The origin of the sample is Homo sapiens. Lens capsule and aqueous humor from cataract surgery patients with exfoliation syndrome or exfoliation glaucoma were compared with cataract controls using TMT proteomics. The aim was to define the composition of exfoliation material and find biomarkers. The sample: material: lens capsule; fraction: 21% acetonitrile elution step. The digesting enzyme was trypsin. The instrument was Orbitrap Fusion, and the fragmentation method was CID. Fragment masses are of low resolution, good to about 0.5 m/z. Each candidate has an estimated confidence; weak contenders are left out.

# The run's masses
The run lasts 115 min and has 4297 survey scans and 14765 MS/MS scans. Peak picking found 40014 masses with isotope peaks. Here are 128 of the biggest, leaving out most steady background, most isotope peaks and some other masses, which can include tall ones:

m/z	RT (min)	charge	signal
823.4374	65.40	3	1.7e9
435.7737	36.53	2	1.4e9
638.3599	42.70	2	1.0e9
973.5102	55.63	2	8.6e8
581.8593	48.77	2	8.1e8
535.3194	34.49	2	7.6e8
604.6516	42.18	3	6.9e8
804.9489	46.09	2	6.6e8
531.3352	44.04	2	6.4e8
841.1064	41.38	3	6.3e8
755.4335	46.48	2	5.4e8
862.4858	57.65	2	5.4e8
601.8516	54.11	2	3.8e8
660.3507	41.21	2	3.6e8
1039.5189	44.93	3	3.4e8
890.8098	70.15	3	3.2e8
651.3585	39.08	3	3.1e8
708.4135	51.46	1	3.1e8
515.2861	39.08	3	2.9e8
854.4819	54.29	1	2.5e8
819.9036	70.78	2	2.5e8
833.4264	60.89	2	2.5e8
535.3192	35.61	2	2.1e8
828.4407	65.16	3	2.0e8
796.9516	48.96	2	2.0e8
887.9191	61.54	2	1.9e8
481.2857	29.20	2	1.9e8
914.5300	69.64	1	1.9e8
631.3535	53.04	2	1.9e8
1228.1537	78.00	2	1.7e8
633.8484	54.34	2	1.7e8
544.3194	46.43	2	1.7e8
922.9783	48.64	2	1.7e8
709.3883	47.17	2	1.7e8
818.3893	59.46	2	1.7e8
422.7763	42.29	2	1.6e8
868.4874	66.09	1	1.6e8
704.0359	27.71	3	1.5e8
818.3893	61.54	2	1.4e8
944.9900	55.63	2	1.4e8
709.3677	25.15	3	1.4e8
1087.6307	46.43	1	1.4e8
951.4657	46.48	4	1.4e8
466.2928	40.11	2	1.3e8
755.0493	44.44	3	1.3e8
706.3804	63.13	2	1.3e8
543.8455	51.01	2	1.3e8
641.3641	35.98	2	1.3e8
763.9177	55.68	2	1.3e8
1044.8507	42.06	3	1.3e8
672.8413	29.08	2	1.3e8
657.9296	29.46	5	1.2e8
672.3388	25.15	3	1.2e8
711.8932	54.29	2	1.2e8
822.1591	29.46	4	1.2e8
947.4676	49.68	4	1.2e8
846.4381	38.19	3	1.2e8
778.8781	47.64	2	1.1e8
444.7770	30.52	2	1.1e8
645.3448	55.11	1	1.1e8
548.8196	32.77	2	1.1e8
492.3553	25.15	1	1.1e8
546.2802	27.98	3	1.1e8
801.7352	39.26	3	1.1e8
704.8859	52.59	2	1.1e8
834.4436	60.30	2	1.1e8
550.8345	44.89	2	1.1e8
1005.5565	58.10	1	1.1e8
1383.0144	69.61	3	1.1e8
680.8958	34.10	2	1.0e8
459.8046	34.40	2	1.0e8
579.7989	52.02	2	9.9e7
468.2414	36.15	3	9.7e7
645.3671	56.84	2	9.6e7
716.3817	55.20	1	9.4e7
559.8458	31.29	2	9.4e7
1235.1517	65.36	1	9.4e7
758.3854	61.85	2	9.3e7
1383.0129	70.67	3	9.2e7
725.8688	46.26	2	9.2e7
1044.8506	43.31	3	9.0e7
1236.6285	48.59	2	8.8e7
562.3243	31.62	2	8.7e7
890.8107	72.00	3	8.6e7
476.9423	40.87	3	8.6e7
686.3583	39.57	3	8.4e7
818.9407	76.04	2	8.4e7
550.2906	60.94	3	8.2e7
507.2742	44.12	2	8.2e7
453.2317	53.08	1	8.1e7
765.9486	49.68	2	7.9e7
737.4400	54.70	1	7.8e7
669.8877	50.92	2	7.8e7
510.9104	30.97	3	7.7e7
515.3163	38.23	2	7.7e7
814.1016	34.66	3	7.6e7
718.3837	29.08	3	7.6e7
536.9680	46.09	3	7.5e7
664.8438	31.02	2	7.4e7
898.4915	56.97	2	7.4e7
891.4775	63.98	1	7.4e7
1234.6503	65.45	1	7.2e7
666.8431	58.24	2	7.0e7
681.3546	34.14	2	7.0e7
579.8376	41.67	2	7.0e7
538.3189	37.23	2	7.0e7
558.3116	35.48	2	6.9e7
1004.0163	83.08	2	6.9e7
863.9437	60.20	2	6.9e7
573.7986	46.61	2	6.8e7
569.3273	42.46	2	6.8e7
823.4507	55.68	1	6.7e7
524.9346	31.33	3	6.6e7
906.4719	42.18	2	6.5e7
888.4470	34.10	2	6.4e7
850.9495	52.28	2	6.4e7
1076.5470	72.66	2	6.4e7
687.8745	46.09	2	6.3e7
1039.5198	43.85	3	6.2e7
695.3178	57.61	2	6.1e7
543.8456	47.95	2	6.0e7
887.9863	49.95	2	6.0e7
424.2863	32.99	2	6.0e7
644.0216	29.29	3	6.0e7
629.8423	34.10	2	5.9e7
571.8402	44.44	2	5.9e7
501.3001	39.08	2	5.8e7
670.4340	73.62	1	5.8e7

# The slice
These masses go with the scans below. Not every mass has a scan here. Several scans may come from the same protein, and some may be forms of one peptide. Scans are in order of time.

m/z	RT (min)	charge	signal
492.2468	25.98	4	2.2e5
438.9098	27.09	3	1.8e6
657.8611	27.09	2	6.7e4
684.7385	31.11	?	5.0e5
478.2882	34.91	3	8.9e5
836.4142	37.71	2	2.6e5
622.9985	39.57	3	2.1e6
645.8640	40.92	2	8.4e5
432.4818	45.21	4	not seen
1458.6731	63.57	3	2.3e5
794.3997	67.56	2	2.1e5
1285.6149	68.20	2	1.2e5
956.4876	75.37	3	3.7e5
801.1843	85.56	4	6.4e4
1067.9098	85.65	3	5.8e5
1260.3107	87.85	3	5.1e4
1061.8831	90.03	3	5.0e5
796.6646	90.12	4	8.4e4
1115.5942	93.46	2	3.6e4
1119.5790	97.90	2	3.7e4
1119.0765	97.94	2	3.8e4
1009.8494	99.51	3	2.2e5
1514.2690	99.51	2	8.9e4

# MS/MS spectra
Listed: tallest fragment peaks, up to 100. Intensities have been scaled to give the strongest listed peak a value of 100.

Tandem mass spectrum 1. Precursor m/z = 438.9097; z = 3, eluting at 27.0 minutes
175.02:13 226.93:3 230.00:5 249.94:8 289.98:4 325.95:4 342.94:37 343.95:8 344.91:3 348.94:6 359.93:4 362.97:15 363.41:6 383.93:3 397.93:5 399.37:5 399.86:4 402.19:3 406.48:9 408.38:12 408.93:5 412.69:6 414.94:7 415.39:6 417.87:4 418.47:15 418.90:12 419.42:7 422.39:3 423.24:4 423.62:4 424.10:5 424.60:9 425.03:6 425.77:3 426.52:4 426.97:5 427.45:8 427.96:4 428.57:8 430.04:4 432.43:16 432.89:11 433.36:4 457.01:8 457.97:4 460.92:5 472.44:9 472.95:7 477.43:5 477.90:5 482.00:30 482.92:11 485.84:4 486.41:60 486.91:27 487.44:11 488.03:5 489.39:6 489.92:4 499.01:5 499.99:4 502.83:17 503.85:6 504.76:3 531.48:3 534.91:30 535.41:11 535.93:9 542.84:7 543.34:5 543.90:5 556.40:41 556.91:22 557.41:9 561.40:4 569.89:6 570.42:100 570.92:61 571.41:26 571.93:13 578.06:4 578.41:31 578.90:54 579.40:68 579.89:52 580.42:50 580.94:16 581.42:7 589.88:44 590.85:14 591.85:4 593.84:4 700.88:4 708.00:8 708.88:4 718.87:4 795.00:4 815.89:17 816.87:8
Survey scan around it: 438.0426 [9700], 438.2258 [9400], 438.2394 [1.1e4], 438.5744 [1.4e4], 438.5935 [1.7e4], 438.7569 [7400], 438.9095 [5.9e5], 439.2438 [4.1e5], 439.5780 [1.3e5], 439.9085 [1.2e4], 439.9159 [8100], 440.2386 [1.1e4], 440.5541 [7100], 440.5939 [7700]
Explained peaks:
175.02: y1
502.83: y4
589.88: y5
815.89: y7
408.38: y7²⁺
499.01: b2
362.97: b4²⁺
406.48: b5²⁺
534.91: b7²⁺
570.42: b8²⁺
482.00: b2-NH3
342.94: y3 or b1
486.41: y8²⁺ or b6²⁺
432.89: precursor-H2O³⁺
482.92: b2-NH3 M+1
503.85: y4 M+1
590.85: y5 M+1
816.87: y7 M+1
Peptide candidates:
- [+229.1629]-LRPESC[+57.0215]PAR, probability 0.98
Protein: Agrin (AGRN, O00468)

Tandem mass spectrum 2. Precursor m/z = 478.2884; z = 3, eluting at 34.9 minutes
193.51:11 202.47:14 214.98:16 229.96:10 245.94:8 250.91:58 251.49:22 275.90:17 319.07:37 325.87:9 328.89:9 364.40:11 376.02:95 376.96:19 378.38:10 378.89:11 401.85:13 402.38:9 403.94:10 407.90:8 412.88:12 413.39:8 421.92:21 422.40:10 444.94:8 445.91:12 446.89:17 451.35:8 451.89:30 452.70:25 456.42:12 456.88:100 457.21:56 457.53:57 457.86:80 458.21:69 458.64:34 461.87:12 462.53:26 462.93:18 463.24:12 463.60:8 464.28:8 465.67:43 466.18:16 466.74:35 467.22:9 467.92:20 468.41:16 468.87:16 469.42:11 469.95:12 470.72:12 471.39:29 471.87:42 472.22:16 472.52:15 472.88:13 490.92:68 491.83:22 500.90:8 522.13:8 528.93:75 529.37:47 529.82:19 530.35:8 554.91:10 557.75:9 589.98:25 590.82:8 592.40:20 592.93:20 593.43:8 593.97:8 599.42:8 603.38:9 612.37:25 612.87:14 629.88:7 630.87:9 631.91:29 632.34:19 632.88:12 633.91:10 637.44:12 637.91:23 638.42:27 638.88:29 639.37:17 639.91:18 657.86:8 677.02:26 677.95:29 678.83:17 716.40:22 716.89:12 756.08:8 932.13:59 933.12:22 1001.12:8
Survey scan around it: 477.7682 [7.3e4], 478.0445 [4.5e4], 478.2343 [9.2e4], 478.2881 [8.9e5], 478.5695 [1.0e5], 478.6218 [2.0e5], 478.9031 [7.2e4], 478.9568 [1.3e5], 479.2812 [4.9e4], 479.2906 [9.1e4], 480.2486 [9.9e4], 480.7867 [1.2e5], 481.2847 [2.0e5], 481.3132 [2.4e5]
Explained peaks:
376.02: y1
490.92: y2
589.98: y3
677.02: y4
932.13: y7
193.51: b1²⁺
500.90: b2
250.91: b2²⁺
328.89: b4²⁺
756.08: b5
378.38: b5²⁺
421.92: b6²⁺
471.87: b7²⁺
528.93: b8²⁺
376.96: y1 M+1
491.83: y2 M+1
590.82: y3 M+1
933.12: y7 M+1
Peptide candidates:
- [+229.1629]-RDGVVSVN[+0.9840]K[+229.1629], probability 0.90
Protein: Nidogen-2 (NID2, Q14112)

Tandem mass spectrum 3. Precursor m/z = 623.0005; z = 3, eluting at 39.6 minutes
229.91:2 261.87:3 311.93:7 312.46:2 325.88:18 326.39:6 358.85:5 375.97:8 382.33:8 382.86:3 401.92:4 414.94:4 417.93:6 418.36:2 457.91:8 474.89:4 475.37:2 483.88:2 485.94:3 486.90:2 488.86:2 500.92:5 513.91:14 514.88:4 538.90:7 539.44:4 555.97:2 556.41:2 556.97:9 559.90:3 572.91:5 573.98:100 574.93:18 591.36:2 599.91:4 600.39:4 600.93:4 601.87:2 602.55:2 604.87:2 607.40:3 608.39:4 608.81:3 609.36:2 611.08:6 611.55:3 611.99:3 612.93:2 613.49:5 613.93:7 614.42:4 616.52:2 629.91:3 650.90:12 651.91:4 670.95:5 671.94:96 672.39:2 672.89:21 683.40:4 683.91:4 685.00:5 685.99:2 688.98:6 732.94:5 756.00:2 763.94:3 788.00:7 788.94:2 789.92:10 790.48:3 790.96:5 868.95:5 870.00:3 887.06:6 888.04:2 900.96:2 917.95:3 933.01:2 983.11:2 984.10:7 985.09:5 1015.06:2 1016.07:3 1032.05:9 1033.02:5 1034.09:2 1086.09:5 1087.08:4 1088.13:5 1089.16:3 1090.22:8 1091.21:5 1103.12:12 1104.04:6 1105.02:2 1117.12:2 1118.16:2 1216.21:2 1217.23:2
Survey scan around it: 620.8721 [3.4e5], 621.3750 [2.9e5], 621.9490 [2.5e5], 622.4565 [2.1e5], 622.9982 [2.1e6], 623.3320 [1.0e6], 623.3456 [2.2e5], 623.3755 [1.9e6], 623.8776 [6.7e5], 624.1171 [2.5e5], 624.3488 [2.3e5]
Explained peaks:
401.92: y4
500.92: y5
629.91: y6
789.92: y7
1032.05: y9
1103.12: y10
1216.21: y11
414.94: b2
513.91: b3
650.90: b4
325.88: b4²⁺
382.33: b5²⁺
485.94: a3
514.88: b3 M+1
651.91: b4 M+1
1033.02: y9 M+1
1104.04: y10 M+1
1217.23: y11 M+1
Peptide candidates:
- [+229.1629]-GQVHIANQC[+57.0215]EVGGLR, probability 0.98
Protein: Chordin (CHRD, Q9H2X0)

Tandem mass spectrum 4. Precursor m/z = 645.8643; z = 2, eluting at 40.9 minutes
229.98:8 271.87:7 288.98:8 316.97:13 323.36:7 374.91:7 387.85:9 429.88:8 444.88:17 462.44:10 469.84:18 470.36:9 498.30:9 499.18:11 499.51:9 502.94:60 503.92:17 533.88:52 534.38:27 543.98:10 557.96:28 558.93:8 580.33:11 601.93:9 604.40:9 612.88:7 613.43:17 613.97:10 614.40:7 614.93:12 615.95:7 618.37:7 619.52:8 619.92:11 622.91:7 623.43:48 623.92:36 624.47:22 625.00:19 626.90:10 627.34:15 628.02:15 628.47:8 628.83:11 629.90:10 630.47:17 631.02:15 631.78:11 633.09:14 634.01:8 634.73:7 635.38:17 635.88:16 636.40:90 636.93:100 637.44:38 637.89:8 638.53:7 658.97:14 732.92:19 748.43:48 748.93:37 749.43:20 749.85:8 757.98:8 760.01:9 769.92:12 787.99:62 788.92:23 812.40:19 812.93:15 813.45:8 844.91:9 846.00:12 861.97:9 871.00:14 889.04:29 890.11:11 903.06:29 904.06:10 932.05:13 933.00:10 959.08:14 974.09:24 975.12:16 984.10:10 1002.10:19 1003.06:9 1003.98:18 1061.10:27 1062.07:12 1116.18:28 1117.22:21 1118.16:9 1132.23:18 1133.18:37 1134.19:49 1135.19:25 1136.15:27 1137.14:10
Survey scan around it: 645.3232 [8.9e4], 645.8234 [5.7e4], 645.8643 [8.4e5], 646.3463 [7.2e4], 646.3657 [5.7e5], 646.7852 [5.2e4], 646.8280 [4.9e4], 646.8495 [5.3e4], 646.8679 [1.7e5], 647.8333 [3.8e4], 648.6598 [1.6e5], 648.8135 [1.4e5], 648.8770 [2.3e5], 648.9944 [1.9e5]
Explained peaks:
502.94: y4
732.92: y6
846.00: y7
903.06: y8
974.09: y9
316.97: b1
387.85: b2
444.88: b3
557.96: b4
658.97: b5
787.99: b6
889.04: b7
1002.10: b8
1116.18: b9
271.87: y2-NH3
871.00: b7-H2O
984.10: b8-H2O
636.93: precursor-H2O²⁺
503.92: y4 M+1
558.93: b4 M+1
788.92: b6 M+1
890.11: b7 M+1
904.06: y8 M+1
975.12: y9 M+1
1003.06: b8 M+1
1117.22: b9 M+1
Peptide candidates:
- [+229.1629]-SAGLTETLNR, probability 0.99
Protein: Transforming growth factor-beta-induced protein ig-h3 (TGFBI, Q15582)

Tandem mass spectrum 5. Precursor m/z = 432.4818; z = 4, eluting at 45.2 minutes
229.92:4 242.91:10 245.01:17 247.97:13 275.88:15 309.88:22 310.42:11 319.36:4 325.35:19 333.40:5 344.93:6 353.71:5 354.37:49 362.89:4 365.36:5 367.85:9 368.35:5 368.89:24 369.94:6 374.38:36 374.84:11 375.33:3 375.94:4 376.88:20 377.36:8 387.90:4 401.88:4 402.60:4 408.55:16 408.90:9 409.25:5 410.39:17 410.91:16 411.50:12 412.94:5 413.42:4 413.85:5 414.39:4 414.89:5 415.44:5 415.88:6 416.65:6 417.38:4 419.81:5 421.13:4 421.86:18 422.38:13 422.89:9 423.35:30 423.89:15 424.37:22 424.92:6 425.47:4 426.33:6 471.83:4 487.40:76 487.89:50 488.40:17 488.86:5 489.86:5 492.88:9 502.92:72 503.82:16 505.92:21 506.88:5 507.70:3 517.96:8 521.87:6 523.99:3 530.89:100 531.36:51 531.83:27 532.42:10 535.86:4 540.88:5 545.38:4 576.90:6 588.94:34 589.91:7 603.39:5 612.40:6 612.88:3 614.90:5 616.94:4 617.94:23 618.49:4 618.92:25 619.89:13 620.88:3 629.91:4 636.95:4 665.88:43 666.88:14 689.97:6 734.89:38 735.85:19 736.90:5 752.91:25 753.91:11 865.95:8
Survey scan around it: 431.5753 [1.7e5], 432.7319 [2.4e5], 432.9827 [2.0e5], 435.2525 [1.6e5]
Explained peaks:
368.89: y3
505.92: y4
618.92: y5
309.88: y5²⁺
374.38: y6²⁺
487.40: y8²⁺
325.35: y8³⁺
530.89: y9²⁺
354.37: y9³⁺
408.90: y10³⁺
387.90: b2
502.92: b3
665.88: b4
752.91: b5
503.82: b3 M+1
506.88: y4 M+1
619.89: y5 M+1
666.88: b4 M+1
753.91: b5 M+1
Peptide candidates:
- [+229.1629]-GTDYSILEIHHGR, probability 0.85
Protein: Protocadherin Fat 1 (FAT1, Q14517)

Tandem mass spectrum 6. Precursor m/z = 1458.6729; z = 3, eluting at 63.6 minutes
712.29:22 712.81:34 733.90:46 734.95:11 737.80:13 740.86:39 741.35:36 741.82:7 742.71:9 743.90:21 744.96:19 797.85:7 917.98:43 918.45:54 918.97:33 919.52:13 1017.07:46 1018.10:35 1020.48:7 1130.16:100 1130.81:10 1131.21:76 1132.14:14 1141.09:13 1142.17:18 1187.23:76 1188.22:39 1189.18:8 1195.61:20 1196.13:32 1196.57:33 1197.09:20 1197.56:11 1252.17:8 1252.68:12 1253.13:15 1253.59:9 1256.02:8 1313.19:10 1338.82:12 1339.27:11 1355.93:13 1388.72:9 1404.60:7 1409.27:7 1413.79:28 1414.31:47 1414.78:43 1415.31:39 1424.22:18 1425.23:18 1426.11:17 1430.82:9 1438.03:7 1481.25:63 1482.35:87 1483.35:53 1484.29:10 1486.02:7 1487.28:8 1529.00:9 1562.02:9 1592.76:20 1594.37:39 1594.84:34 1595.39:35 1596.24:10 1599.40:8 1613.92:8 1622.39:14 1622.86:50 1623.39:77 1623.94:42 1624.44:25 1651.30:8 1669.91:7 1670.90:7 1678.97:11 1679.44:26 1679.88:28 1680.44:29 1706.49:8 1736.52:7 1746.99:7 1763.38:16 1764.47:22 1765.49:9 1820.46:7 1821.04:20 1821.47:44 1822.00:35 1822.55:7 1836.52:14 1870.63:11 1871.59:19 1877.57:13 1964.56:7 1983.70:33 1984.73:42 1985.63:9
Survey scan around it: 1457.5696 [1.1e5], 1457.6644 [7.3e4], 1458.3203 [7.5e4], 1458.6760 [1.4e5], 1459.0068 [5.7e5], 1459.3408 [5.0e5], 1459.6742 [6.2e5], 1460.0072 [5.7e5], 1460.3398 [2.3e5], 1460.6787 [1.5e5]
Explained peaks:
712.81: y15³⁺
1822.00: y27²⁺
1256.02: b18²⁺
1252.68: y28³⁺ or b27-H2O³⁺
Peptide candidates:
- [+229.1629]-C[+57.0215]IDLC[+57.0215]PN[+0.9840]GM[+15.9949]TK[+229.1629]AENGTC[+57.0215]IDIDEC[+57.0215]K[+229.1629]DGTHQC[+57.0215]R as its M+1 isotope, probability 0.20
- [+229.1629]-C[+57.0215]IDLC[+57.0215]PNGM[+15.9949]TK[+229.1629]AEN[+0.9840]GTC[+57.0215]IDIDEC[+57.0215]K[+229.1629]DGTHQC[+57.0215]R as its M+1 isotope, probability 0.05
Protein: Hemicentin-1 (HMCN1, Q96RW7), if the peptide is right

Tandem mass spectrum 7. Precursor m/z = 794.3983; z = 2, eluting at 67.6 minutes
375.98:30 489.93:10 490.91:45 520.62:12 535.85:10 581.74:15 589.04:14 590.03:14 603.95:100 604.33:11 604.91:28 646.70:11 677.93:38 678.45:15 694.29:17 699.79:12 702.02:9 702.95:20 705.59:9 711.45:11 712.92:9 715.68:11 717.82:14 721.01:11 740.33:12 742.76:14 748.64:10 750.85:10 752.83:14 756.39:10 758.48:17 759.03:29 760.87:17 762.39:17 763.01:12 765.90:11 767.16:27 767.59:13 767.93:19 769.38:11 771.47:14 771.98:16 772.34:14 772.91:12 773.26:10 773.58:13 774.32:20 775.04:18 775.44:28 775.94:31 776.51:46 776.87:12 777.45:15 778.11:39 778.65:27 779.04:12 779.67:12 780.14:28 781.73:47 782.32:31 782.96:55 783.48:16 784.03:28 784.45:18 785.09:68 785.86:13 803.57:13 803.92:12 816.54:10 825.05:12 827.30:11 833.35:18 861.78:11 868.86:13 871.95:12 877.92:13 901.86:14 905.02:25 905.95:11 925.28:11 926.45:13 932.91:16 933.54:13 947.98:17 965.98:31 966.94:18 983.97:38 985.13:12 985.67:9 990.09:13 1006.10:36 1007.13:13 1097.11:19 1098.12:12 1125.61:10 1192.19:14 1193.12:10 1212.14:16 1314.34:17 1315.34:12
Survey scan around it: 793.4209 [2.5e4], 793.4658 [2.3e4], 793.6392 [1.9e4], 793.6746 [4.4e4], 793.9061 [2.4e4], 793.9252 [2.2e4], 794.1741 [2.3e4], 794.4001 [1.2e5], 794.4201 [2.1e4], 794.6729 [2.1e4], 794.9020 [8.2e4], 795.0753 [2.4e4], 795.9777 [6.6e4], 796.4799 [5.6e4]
Explained peaks:
375.98: y1
490.91: y2
603.95: y3
905.02: y6
1006.10: y7
1192.19: y8
677.93: y9²⁺
581.74: b4
983.97: b8
1097.11: b9
1212.14: b10
965.98: b8-H2O
785.09: precursor-H2O²⁺
905.95: y6 M+1
966.94: b8-H2O M+1
985.13: b8 M+1
1007.13: y7 M+1
1098.12: b9 M+1
1193.12: y8 M+1
Peptide candidates:
- TMYWTDSVLDK[+229.1629], probability 0.90
Protein: Nidogen-2 (NID2, Q14112)

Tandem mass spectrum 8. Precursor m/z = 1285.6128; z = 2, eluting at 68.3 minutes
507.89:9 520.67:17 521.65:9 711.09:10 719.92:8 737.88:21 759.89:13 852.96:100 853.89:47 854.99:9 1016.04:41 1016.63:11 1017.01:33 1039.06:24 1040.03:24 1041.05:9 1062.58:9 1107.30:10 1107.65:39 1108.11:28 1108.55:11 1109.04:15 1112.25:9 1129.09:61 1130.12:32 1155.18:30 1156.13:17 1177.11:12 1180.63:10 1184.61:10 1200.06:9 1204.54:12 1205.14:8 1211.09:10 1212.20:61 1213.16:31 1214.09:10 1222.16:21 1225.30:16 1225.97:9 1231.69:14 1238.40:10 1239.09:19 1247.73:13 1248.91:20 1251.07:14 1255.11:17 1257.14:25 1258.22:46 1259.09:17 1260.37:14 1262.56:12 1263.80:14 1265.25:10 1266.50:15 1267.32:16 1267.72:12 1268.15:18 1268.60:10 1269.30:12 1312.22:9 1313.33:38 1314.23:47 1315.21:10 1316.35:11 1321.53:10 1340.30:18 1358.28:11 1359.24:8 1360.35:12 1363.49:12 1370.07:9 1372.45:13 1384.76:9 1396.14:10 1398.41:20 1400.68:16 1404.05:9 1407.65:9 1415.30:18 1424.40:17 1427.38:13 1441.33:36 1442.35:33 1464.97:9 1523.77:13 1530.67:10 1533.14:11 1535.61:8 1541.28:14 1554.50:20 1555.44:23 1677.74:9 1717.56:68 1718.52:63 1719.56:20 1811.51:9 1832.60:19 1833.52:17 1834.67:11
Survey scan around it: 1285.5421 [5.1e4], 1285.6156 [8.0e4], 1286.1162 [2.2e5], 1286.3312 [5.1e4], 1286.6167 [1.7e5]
Explained peaks:
759.89: y6
1155.18: y10
1212.20: y11
1313.33: y12
1441.33: y13
1554.50: y14
1717.56: y15
1832.60: y16
507.89: b2
737.88: b4
852.96: b5
1016.04: b6
1129.09: b7
1257.14: b8
1358.28: b9
1415.30: b10
719.92: b4-H2O
1239.09: b8-H2O
1340.30: b9-H2O
853.89: b5 M+1
1130.12: b7 M+1
1156.13: y10 M+1
1213.16: y11 M+1
1359.24: b9 M+1
1442.35: y13 M+1
1555.44: y14 M+1
1718.52: y15 M+1
1833.52: y16 M+1
Peptide candidates:
- [+229.1629]-DYTEDYIQTGPGQLYAYSTR, probability 0.90
Protein: Hemicentin-1 (HMCN1, Q96RW7)

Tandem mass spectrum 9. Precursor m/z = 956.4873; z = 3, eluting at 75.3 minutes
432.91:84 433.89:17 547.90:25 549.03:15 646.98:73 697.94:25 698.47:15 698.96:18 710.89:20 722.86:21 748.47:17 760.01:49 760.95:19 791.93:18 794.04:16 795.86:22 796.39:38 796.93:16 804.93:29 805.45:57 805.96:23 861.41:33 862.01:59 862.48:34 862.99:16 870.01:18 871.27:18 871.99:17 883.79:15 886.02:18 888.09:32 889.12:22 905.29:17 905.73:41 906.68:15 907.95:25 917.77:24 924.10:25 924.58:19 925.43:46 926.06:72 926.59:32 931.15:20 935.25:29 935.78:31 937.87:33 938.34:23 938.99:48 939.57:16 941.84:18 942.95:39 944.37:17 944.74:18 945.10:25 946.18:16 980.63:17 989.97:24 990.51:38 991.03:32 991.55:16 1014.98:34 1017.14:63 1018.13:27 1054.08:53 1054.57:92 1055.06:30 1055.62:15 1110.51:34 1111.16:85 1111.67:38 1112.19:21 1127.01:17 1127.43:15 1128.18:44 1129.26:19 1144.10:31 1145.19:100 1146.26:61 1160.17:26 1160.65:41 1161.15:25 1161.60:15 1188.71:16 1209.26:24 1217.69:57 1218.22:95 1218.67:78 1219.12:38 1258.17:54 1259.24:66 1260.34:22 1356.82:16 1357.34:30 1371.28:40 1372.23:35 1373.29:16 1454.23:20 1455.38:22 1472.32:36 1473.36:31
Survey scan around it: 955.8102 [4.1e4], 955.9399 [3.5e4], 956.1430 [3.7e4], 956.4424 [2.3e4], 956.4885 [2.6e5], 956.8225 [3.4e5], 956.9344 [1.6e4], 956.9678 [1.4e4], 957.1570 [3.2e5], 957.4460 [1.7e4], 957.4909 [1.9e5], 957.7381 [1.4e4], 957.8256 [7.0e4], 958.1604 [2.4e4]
Explained peaks:
432.91: y2
547.90: y3
646.98: y4
760.01: y5
888.09: y6
1017.14: y7
1145.19: y8
697.94: y10²⁺
748.47: y11²⁺
862.48: y13²⁺
991.03: y15²⁺
722.86: b4
886.02: b5
1014.98: b6
1144.10: b7
1371.28: b9
1472.32: b10
926.06: b13²⁺
989.97: b14²⁺
1054.57: b15²⁺
1111.16: b16²⁺
1160.65: b17²⁺
1218.22: b18²⁺
805.45: y12²⁺ or b11²⁺
433.89: y2 M+1
760.95: y5 M+1
889.12: y6 M+1
1018.13: y7 M+1
1146.26: y8 M+1
1372.23: b9 M+1
1473.36: b10 M+1
Peptide candidates:
- [+229.1629]-DYSQYEENITHLQEQIVDGK[+229.1629], probability 0.99
Protein: Keratin, type I cytoskeletal 23 (KRT23, Q9C075) (or a close relative), a common contaminant

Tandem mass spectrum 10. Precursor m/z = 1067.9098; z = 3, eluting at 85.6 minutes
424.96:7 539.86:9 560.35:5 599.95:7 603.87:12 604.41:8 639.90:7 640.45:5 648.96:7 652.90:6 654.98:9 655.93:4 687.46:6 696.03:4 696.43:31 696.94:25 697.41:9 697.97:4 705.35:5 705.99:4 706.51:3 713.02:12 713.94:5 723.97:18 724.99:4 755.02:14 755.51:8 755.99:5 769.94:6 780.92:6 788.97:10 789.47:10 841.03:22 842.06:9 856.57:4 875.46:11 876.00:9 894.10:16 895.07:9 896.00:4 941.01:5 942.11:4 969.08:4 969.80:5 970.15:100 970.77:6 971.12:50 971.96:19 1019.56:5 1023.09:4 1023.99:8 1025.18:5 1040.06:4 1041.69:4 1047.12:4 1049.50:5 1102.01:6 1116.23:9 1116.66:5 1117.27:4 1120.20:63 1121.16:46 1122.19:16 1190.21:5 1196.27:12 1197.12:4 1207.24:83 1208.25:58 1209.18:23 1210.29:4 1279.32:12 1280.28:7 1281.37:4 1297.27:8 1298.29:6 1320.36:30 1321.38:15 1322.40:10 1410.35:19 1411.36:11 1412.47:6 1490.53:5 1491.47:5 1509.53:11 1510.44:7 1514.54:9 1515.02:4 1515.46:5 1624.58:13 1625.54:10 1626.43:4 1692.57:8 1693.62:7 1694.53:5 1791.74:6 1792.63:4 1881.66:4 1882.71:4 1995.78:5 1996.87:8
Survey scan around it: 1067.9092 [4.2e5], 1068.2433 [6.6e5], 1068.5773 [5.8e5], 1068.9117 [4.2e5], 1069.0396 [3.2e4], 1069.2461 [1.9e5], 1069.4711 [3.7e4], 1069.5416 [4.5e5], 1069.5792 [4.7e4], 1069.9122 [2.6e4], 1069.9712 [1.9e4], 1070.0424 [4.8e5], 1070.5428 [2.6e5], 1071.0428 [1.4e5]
Explained peaks:
424.96: y3
539.86: y4
652.90: y5
723.97: y6
894.10: y8
1023.09: y9
1120.20: y10
1207.24: y11
603.87: y11²⁺
1320.36: y12
1490.53: y14
788.97: y15²⁺
1692.57: y16
1116.23: y21²⁺
599.95: b4
713.02: b5
841.03: b7
970.15: b8
1196.27: b10
1297.27: b11
1410.35: b12
1509.53: b13
755.02: b13²⁺
1624.58: b14
1881.66: b17
1514.54: b28²⁺
1190.21: y11-NH3
1279.32: b11-H2O
1491.47: b13-H2O
713.94: b5 M+1
724.99: y6 M+1
842.06: b7 M+1
895.07: y8 M+1
1121.16: y10 M+1
1197.12: b10 M+1
1208.25: y11 M+1
1280.28: b11-H2O M+1
1298.29: b11 M+1
1321.38: y12 M+1
1411.36: b12 M+1
1510.44: b13 M+1
1625.54: b14 M+1
1693.62: y16 M+1
1882.71: b17 M+1
Peptide candidates:
- [+229.1629]-AGLELGAEPETIVN[+0.9840]SGLISPEGLAIDHIR, probability 0.95
Protein: Nidogen-2 (NID2, Q14112)

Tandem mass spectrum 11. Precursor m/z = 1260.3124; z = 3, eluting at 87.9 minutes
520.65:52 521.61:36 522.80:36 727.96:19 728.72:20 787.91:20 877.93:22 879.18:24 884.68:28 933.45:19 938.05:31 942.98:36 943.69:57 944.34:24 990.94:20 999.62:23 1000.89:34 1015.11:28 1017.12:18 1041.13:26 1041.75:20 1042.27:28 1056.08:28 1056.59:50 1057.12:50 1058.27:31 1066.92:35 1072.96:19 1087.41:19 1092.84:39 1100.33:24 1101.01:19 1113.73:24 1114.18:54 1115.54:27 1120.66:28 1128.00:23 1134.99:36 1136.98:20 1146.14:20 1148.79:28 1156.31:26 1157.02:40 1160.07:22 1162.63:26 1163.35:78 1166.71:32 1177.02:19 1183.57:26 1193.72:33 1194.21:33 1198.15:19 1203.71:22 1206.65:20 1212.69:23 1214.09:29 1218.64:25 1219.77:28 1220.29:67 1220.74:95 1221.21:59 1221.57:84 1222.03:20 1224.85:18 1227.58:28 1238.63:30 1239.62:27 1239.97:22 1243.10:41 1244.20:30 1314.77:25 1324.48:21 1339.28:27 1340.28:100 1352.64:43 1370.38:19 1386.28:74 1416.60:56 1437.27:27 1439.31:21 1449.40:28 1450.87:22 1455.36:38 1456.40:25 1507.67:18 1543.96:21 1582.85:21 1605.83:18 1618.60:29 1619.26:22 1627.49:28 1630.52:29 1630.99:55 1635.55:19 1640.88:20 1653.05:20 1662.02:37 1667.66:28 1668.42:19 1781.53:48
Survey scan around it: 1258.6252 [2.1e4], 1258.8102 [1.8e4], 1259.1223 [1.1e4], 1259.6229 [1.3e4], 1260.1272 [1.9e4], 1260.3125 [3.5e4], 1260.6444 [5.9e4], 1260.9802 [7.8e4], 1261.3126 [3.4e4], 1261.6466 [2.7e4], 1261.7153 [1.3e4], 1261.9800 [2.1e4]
Explained peaks:
1243.10: y8
1177.02: y18²⁺
1157.02: b8
879.18: b14²⁺
943.69: b15²⁺
1163.35: b19²⁺
1220.74: b20²⁺
1224.85: y8-H2O
1244.20: y8 M+1
Peptide candidates:
- [+229.1629]-REEEANVVLTGTVEEILNVDPVQHTYSC[+47.9847]K[+229.1629], probability 0.85
Protein: Agrin (AGRN, O00468)

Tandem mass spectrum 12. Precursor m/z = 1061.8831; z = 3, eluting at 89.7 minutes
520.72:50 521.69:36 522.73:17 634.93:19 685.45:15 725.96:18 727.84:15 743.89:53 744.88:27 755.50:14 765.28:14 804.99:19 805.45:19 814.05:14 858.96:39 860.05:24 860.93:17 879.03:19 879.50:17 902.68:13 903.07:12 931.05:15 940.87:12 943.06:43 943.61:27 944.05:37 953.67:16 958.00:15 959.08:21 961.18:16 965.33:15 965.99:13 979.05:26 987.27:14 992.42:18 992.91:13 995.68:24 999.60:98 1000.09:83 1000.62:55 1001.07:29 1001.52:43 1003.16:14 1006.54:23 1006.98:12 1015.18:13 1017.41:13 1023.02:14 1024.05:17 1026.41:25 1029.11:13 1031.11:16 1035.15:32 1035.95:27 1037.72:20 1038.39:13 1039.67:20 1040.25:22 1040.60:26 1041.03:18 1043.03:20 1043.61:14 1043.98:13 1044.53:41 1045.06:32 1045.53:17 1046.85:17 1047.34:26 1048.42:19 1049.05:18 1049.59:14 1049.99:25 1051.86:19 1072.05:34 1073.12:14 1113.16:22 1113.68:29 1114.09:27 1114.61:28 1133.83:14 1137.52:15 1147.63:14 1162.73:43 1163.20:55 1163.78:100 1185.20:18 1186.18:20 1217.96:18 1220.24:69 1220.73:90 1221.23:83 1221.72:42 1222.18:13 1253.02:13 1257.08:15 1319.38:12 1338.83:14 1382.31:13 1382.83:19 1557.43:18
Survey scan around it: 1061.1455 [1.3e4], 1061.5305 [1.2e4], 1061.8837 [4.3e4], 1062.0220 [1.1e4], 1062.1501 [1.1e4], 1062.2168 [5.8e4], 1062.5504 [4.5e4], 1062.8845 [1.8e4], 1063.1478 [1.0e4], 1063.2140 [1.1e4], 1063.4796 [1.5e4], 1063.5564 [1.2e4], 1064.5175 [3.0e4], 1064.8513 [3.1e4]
Explained peaks:
743.89: y6
858.96: y7
1072.05: y9
1185.20: y10
814.05: b13²⁺
943.06: b15²⁺
999.60: b16²⁺
1163.20: b19²⁺
1220.73: b20²⁺
1382.31: b23²⁺
879.03: y15²⁺ or b14²⁺
1113.16: y20²⁺ or b18²⁺
744.88: y6 M+1
860.05: y7 M+1
1073.12: y9 M+1
Peptide candidates:
- [+229.1629]-REEEANVVLTGTVEEILNVDPVQHTY, probability 0.95
Protein: Agrin (AGRN, O00468)

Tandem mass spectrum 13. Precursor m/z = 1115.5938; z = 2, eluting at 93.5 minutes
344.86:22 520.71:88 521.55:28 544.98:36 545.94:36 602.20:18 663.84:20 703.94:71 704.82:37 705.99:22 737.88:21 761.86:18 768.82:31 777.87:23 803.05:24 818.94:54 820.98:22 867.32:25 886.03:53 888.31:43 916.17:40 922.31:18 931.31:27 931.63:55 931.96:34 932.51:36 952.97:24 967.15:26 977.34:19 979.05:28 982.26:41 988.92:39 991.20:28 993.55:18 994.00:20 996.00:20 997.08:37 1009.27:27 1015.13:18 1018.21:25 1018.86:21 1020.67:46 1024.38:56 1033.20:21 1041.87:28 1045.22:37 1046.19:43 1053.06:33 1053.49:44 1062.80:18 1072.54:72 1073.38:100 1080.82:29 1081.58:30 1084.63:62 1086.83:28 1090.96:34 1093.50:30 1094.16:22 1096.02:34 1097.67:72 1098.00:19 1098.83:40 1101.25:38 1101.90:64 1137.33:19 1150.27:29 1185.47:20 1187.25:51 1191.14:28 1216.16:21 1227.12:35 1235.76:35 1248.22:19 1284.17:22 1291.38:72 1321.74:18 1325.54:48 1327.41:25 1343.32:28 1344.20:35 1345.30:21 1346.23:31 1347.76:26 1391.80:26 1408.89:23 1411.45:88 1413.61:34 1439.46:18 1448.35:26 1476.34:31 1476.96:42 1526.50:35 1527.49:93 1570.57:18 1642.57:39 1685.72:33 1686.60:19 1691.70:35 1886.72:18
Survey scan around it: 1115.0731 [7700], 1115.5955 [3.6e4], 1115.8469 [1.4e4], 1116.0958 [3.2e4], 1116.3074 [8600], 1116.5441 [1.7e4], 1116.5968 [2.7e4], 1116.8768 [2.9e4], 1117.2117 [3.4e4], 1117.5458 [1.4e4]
Explained peaks:
544.98: y5
1185.47: y11
1411.45: y13
1526.50: y14
344.86: b1
703.94: b4
818.94: b5
1045.22: b7
1344.20: b10
1570.57: b12
1685.72: b13
1327.41: b10-NH3
1439.46: b11-H2O
704.82: b4 M+1
1345.30: b10 M+1
1686.60: b13 M+1
Peptide candidates:
- [+229.1629]-DMIDN[+0.9840]LLSPDLIDGVLTR, probability 0.55
Protein: Glia-derived nexin (SERPINE2, P07093), if the peptide is right

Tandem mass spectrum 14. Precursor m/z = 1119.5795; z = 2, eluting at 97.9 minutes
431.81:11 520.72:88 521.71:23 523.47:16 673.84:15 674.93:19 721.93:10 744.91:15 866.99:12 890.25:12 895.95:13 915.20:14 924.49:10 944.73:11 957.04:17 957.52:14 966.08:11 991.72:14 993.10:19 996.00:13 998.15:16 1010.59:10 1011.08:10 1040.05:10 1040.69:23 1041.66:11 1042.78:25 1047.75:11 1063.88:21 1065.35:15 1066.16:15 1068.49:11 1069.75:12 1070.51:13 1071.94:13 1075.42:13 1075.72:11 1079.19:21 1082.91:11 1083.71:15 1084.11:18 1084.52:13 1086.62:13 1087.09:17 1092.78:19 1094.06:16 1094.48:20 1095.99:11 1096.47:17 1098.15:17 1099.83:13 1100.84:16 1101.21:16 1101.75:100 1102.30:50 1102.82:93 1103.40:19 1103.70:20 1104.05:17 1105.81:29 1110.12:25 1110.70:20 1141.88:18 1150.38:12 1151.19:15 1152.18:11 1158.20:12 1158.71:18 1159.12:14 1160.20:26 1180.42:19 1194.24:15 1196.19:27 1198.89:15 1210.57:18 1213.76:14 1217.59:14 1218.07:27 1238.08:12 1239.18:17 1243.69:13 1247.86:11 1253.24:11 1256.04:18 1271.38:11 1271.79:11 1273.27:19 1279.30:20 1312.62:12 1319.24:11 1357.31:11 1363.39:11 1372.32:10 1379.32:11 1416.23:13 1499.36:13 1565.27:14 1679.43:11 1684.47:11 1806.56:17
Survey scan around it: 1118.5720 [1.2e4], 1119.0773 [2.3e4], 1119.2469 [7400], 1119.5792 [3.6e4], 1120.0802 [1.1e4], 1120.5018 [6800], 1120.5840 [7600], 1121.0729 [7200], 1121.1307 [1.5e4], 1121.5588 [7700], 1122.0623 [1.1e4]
Explained peaks:
1158.71: b9
1271.79: b10
1070.51: b8-NH3
1110.12: precursor-H2O²⁺
Peptide candidates:
- [+229.1629]-SDLEANVEALVEESSFLR as its M+1 isotope, probability 0.50
Protein: Keratin, type II cuticular Hb5 (KRT85, P78386) (or a close relative), a common contaminant, if the peptide is right

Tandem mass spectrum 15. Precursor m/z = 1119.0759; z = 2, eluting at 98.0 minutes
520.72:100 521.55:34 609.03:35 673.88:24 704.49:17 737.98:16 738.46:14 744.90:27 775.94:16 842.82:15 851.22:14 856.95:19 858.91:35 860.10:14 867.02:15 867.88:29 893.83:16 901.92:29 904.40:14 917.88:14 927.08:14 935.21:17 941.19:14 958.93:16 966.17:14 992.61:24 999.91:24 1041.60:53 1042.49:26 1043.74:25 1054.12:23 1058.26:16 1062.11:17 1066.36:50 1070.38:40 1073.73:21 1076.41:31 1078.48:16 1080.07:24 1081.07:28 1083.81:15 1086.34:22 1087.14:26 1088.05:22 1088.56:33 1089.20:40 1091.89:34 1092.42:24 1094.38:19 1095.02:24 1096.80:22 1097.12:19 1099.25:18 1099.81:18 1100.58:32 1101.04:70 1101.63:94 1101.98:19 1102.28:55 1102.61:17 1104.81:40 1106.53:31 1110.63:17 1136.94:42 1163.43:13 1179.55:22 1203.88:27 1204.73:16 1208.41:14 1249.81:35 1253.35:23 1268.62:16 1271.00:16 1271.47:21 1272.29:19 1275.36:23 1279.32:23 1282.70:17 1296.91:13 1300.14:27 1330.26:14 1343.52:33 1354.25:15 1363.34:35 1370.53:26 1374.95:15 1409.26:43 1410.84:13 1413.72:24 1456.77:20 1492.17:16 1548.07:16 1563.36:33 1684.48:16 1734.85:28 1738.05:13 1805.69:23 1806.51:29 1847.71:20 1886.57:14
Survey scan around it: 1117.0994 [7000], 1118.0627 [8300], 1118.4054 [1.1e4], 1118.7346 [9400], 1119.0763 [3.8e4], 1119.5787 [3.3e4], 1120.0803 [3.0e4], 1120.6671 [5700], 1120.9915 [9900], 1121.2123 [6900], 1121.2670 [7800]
Explained peaks:
609.03: y5
867.02: y7
966.17: y8
1279.32: y11
1563.36: y14
1805.69: y16
1087.14: b8
1271.47: b10
1370.53: b11
941.19: b7-NH3
1070.38: b8-NH3
1253.35: b10-H2O
1088.05: b8 M+1
1272.29: b10 M+1
1806.51: y16 M+1
Peptide candidates:
- [+229.1629]-SDLEANVEALVEESSFLR, probability 0.90
Protein: Keratin, type II cuticular Hb5 (KRT85, P78386) (or a close relative), a common contaminant

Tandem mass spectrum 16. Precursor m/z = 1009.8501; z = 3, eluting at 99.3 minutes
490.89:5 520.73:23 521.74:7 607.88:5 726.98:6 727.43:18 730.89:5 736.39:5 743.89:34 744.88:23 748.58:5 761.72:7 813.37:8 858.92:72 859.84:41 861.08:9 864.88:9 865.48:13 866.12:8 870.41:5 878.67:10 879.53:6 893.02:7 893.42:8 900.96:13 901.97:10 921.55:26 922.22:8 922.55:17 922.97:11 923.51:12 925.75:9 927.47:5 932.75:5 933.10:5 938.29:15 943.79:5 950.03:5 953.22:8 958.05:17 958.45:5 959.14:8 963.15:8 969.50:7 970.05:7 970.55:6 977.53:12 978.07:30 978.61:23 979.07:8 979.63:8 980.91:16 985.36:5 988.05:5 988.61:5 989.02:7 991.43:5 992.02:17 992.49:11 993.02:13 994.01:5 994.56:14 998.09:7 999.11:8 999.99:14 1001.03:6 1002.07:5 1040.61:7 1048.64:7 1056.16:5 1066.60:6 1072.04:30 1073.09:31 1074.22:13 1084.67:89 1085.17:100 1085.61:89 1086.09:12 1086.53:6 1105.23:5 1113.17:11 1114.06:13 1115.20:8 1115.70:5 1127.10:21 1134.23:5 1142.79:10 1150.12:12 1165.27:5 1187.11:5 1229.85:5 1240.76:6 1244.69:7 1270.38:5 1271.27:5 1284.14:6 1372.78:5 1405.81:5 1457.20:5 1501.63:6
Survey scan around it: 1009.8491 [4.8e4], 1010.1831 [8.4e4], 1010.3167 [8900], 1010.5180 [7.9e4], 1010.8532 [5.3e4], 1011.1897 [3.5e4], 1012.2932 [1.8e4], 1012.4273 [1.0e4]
Against scan 12, this peptide measures about 156.10 Da lighter. Recurring here: scan 12's y6, y7 and y9. Shifted by that mass, divided by the ion's charge: scan 12's b15²⁺ to 865.48 (b14²⁺ here), b16²⁺ to 921.55 (b15²⁺ here), b19²⁺ to 1085.17 (b18²⁺ here), b20²⁺ to 1142.79 (b19²⁺ here).
Explained peaks:
743.89: y6
858.92: y7
958.05: y8
1072.04: y9
878.67: y15²⁺
1270.38: y23²⁺
900.96: b6
1271.27: b10
865.48: b14²⁺
921.55: b15²⁺
978.07: b16²⁺
1085.17: b18²⁺
1142.79: b19²⁺
1372.78: b23²⁺
1113.17: b8 or y20²⁺
859.84: y7 M+1
Peptide candidates:
- [+229.1629]-EEEANVVLTGTVEEILNVDPVQHTY, probability 0.85
Protein: Agrin (AGRN, O00468)

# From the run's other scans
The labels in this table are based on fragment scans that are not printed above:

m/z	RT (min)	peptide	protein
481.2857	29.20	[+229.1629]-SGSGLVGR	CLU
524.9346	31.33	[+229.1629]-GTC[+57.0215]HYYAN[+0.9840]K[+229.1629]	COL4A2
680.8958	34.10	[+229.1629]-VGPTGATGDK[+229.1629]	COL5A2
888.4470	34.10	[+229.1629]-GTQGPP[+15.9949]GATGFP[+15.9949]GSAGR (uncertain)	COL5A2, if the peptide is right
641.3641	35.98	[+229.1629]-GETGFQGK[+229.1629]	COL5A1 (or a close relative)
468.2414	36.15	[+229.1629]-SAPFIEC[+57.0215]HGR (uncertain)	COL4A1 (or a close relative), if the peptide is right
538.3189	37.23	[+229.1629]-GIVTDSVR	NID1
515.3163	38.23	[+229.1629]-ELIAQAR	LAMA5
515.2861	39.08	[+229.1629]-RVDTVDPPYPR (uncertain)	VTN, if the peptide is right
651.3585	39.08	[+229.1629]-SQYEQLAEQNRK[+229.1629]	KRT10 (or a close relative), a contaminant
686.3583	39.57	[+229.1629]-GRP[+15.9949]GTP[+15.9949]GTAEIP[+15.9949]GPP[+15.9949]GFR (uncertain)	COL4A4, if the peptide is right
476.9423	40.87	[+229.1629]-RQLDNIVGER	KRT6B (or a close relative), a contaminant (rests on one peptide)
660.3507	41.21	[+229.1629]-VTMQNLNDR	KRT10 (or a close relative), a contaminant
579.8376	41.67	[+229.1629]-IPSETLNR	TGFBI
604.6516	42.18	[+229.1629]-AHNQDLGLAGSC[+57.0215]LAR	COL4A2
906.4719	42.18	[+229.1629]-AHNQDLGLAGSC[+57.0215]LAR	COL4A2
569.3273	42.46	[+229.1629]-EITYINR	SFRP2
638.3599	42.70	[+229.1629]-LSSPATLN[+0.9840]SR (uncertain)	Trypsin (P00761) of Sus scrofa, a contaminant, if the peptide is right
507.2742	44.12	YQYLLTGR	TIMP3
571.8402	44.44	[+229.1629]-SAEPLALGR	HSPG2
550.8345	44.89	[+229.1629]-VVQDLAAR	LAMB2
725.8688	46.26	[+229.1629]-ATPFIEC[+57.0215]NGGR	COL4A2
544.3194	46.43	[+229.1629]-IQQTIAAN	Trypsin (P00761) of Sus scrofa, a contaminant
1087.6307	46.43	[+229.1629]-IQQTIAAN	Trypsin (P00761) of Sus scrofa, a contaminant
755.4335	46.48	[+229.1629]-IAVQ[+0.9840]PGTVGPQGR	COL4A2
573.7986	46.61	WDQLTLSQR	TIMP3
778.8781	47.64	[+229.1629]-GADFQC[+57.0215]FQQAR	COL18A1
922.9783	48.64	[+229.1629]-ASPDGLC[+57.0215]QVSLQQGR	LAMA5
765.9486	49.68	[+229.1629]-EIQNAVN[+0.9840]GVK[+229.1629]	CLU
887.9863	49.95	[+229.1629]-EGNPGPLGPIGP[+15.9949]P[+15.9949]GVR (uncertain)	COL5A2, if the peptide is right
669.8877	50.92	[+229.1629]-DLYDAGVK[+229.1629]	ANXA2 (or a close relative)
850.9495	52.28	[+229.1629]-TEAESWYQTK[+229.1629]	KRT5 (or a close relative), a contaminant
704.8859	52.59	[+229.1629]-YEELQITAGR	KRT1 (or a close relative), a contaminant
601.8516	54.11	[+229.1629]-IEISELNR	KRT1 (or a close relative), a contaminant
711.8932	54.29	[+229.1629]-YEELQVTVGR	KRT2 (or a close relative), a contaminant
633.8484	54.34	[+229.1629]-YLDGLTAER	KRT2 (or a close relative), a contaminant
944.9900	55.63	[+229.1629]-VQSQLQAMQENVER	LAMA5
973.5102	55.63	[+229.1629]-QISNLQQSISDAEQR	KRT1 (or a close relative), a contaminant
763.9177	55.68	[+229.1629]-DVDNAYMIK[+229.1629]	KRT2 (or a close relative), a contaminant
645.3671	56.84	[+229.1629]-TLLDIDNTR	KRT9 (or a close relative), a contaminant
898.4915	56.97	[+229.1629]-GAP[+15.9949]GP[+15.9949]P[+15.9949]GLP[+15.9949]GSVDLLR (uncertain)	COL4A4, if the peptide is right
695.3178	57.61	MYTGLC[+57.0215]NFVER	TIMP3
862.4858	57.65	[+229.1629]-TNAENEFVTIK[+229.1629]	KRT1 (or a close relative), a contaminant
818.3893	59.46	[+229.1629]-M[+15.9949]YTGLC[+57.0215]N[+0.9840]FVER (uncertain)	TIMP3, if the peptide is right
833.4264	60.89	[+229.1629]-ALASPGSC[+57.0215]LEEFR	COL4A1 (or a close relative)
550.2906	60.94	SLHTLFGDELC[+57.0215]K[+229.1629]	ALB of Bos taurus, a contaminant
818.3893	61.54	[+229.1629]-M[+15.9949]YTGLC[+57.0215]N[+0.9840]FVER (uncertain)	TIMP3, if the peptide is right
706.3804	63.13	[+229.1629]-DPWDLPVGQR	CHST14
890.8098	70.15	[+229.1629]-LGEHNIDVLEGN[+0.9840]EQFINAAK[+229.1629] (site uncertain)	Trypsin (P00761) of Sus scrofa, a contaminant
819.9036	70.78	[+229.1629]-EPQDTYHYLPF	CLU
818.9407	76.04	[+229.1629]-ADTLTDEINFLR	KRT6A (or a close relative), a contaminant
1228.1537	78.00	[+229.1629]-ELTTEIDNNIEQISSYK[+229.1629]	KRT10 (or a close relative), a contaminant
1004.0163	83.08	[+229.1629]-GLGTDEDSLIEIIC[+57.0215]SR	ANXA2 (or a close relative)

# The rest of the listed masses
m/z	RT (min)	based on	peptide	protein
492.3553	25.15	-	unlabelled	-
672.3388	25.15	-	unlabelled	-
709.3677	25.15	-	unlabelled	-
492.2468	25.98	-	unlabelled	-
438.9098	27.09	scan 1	[+229.1629]-LRPESC[+57.0215]PAR	AGRN
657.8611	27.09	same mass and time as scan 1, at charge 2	[+229.1629]-LRPESC[+57.0215]PAR	AGRN
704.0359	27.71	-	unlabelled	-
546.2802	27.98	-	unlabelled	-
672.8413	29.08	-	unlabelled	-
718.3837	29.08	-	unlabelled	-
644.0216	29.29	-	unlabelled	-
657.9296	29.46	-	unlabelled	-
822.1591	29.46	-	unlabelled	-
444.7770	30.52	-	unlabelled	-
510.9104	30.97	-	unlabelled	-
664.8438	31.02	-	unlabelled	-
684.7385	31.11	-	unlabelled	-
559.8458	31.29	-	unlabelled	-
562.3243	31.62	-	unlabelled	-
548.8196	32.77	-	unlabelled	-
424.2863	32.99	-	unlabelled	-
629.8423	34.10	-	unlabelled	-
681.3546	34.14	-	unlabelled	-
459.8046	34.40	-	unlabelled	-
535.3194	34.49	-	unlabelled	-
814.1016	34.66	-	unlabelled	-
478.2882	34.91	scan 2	[+229.1629]-RDGVVSVN[+0.9840]K[+229.1629]	NID2
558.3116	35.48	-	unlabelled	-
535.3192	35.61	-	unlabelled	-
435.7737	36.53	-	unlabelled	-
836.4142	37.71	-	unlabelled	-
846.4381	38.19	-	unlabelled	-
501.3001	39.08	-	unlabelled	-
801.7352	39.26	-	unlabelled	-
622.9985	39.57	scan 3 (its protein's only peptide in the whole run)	[+229.1629]-GQVHIANQC[+57.0215]EVGGLR	CHRD (rests on one peptide)
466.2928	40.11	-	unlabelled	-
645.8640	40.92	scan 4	[+229.1629]-SAGLTETLNR	TGFBI
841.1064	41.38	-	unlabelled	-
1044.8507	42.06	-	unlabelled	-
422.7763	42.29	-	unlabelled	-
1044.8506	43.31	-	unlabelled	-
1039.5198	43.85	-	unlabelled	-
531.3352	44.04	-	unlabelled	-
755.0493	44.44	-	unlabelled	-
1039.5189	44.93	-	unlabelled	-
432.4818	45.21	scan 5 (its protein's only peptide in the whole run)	[+229.1629]-GTDYSILEIHHGR	FAT1 (rests on one peptide)
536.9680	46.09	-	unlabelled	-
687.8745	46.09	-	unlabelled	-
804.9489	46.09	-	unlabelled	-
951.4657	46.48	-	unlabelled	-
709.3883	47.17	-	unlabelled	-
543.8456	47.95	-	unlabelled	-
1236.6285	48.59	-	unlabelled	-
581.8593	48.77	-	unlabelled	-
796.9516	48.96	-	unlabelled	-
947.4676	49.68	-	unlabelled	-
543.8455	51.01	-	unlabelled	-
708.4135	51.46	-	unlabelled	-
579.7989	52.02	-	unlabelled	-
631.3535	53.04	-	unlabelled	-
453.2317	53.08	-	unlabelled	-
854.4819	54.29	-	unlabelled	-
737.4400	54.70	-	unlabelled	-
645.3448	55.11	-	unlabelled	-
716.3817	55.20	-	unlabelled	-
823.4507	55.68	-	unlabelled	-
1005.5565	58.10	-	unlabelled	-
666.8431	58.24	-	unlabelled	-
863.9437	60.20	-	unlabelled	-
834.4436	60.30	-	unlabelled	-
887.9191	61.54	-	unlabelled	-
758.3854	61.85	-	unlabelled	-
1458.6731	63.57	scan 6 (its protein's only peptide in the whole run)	[+229.1629]-C[+57.0215]IDLC[+57.0215]PN[+0.9840]GM[+15.9949]TK[+229.1629]AENGTC[+57.0215]IDIDEC[+57.0215]K[+229.1629]DGTHQC[+57.0215]R as its M+1 isotope (only a guess)	HMCN1, if the peptide is right (rests on one peptide)
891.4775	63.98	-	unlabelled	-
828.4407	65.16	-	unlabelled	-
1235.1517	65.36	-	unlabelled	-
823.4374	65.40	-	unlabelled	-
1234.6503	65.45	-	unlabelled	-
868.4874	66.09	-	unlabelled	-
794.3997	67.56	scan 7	TMYWTDSVLDK[+229.1629]	NID2
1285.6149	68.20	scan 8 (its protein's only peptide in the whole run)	[+229.1629]-DYTEDYIQTGPGQLYAYSTR	HMCN1 (rests on one peptide)
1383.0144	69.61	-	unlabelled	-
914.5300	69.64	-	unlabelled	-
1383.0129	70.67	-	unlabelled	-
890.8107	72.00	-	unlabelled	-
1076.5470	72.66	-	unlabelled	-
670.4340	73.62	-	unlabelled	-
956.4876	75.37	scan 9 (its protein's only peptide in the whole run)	[+229.1629]-DYSQYEENITHLQEQIVDGK[+229.1629]	KRT23 (or a close relative), a contaminant (rests on one peptide)
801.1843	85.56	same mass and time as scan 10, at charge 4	[+229.1629]-AGLELGAEPETIVN[+0.9840]SGLISPEGLAIDHIR	NID2
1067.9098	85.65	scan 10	[+229.1629]-AGLELGAEPETIVN[+0.9840]SGLISPEGLAIDHIR	NID2
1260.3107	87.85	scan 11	[+229.1629]-REEEANVVLTGTVEEILNVDPVQHTYSC[+47.9847]K[+229.1629]	AGRN
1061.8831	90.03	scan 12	[+229.1629]-REEEANVVLTGTVEEILNVDPVQHTY	AGRN
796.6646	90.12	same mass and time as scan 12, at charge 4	[+229.1629]-REEEANVVLTGTVEEILNVDPVQHTY	AGRN
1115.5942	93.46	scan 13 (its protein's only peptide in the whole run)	[+229.1629]-DMIDN[+0.9840]LLSPDLIDGVLTR (uncertain)	SERPINE2, if the peptide is right (rests on one peptide)
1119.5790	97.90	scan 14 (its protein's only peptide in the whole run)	[+229.1629]-SDLEANVEALVEESSFLR as its M+1 isotope (only a guess)	KRT85 (or a close relative), a contaminant, if the peptide is right (rests on one peptide)
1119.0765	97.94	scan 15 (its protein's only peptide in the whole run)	[+229.1629]-SDLEANVEALVEESSFLR	KRT85 (or a close relative), a contaminant (rests on one peptide)
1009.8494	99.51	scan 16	[+229.1629]-EEEANVVLTGTVEEILNVDPVQHTY	AGRN
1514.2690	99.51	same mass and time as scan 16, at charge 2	[+229.1629]-EEEANVVLTGTVEEILNVDPVQHTY	AGRN

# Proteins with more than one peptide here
- Scans 1, 11, 12 and 16: 4 peptides of Agrin (AGRN, O00468). These scans cover residues 39-67 and 344-352 of its 2068 residues.
- Scans 2, 7 and 10: 3 peptides of Nidogen-2 (NID2, Q14112). These scans cover residues 1169-1197, 1199-1209 and 1335-1343 of its 1375 residues.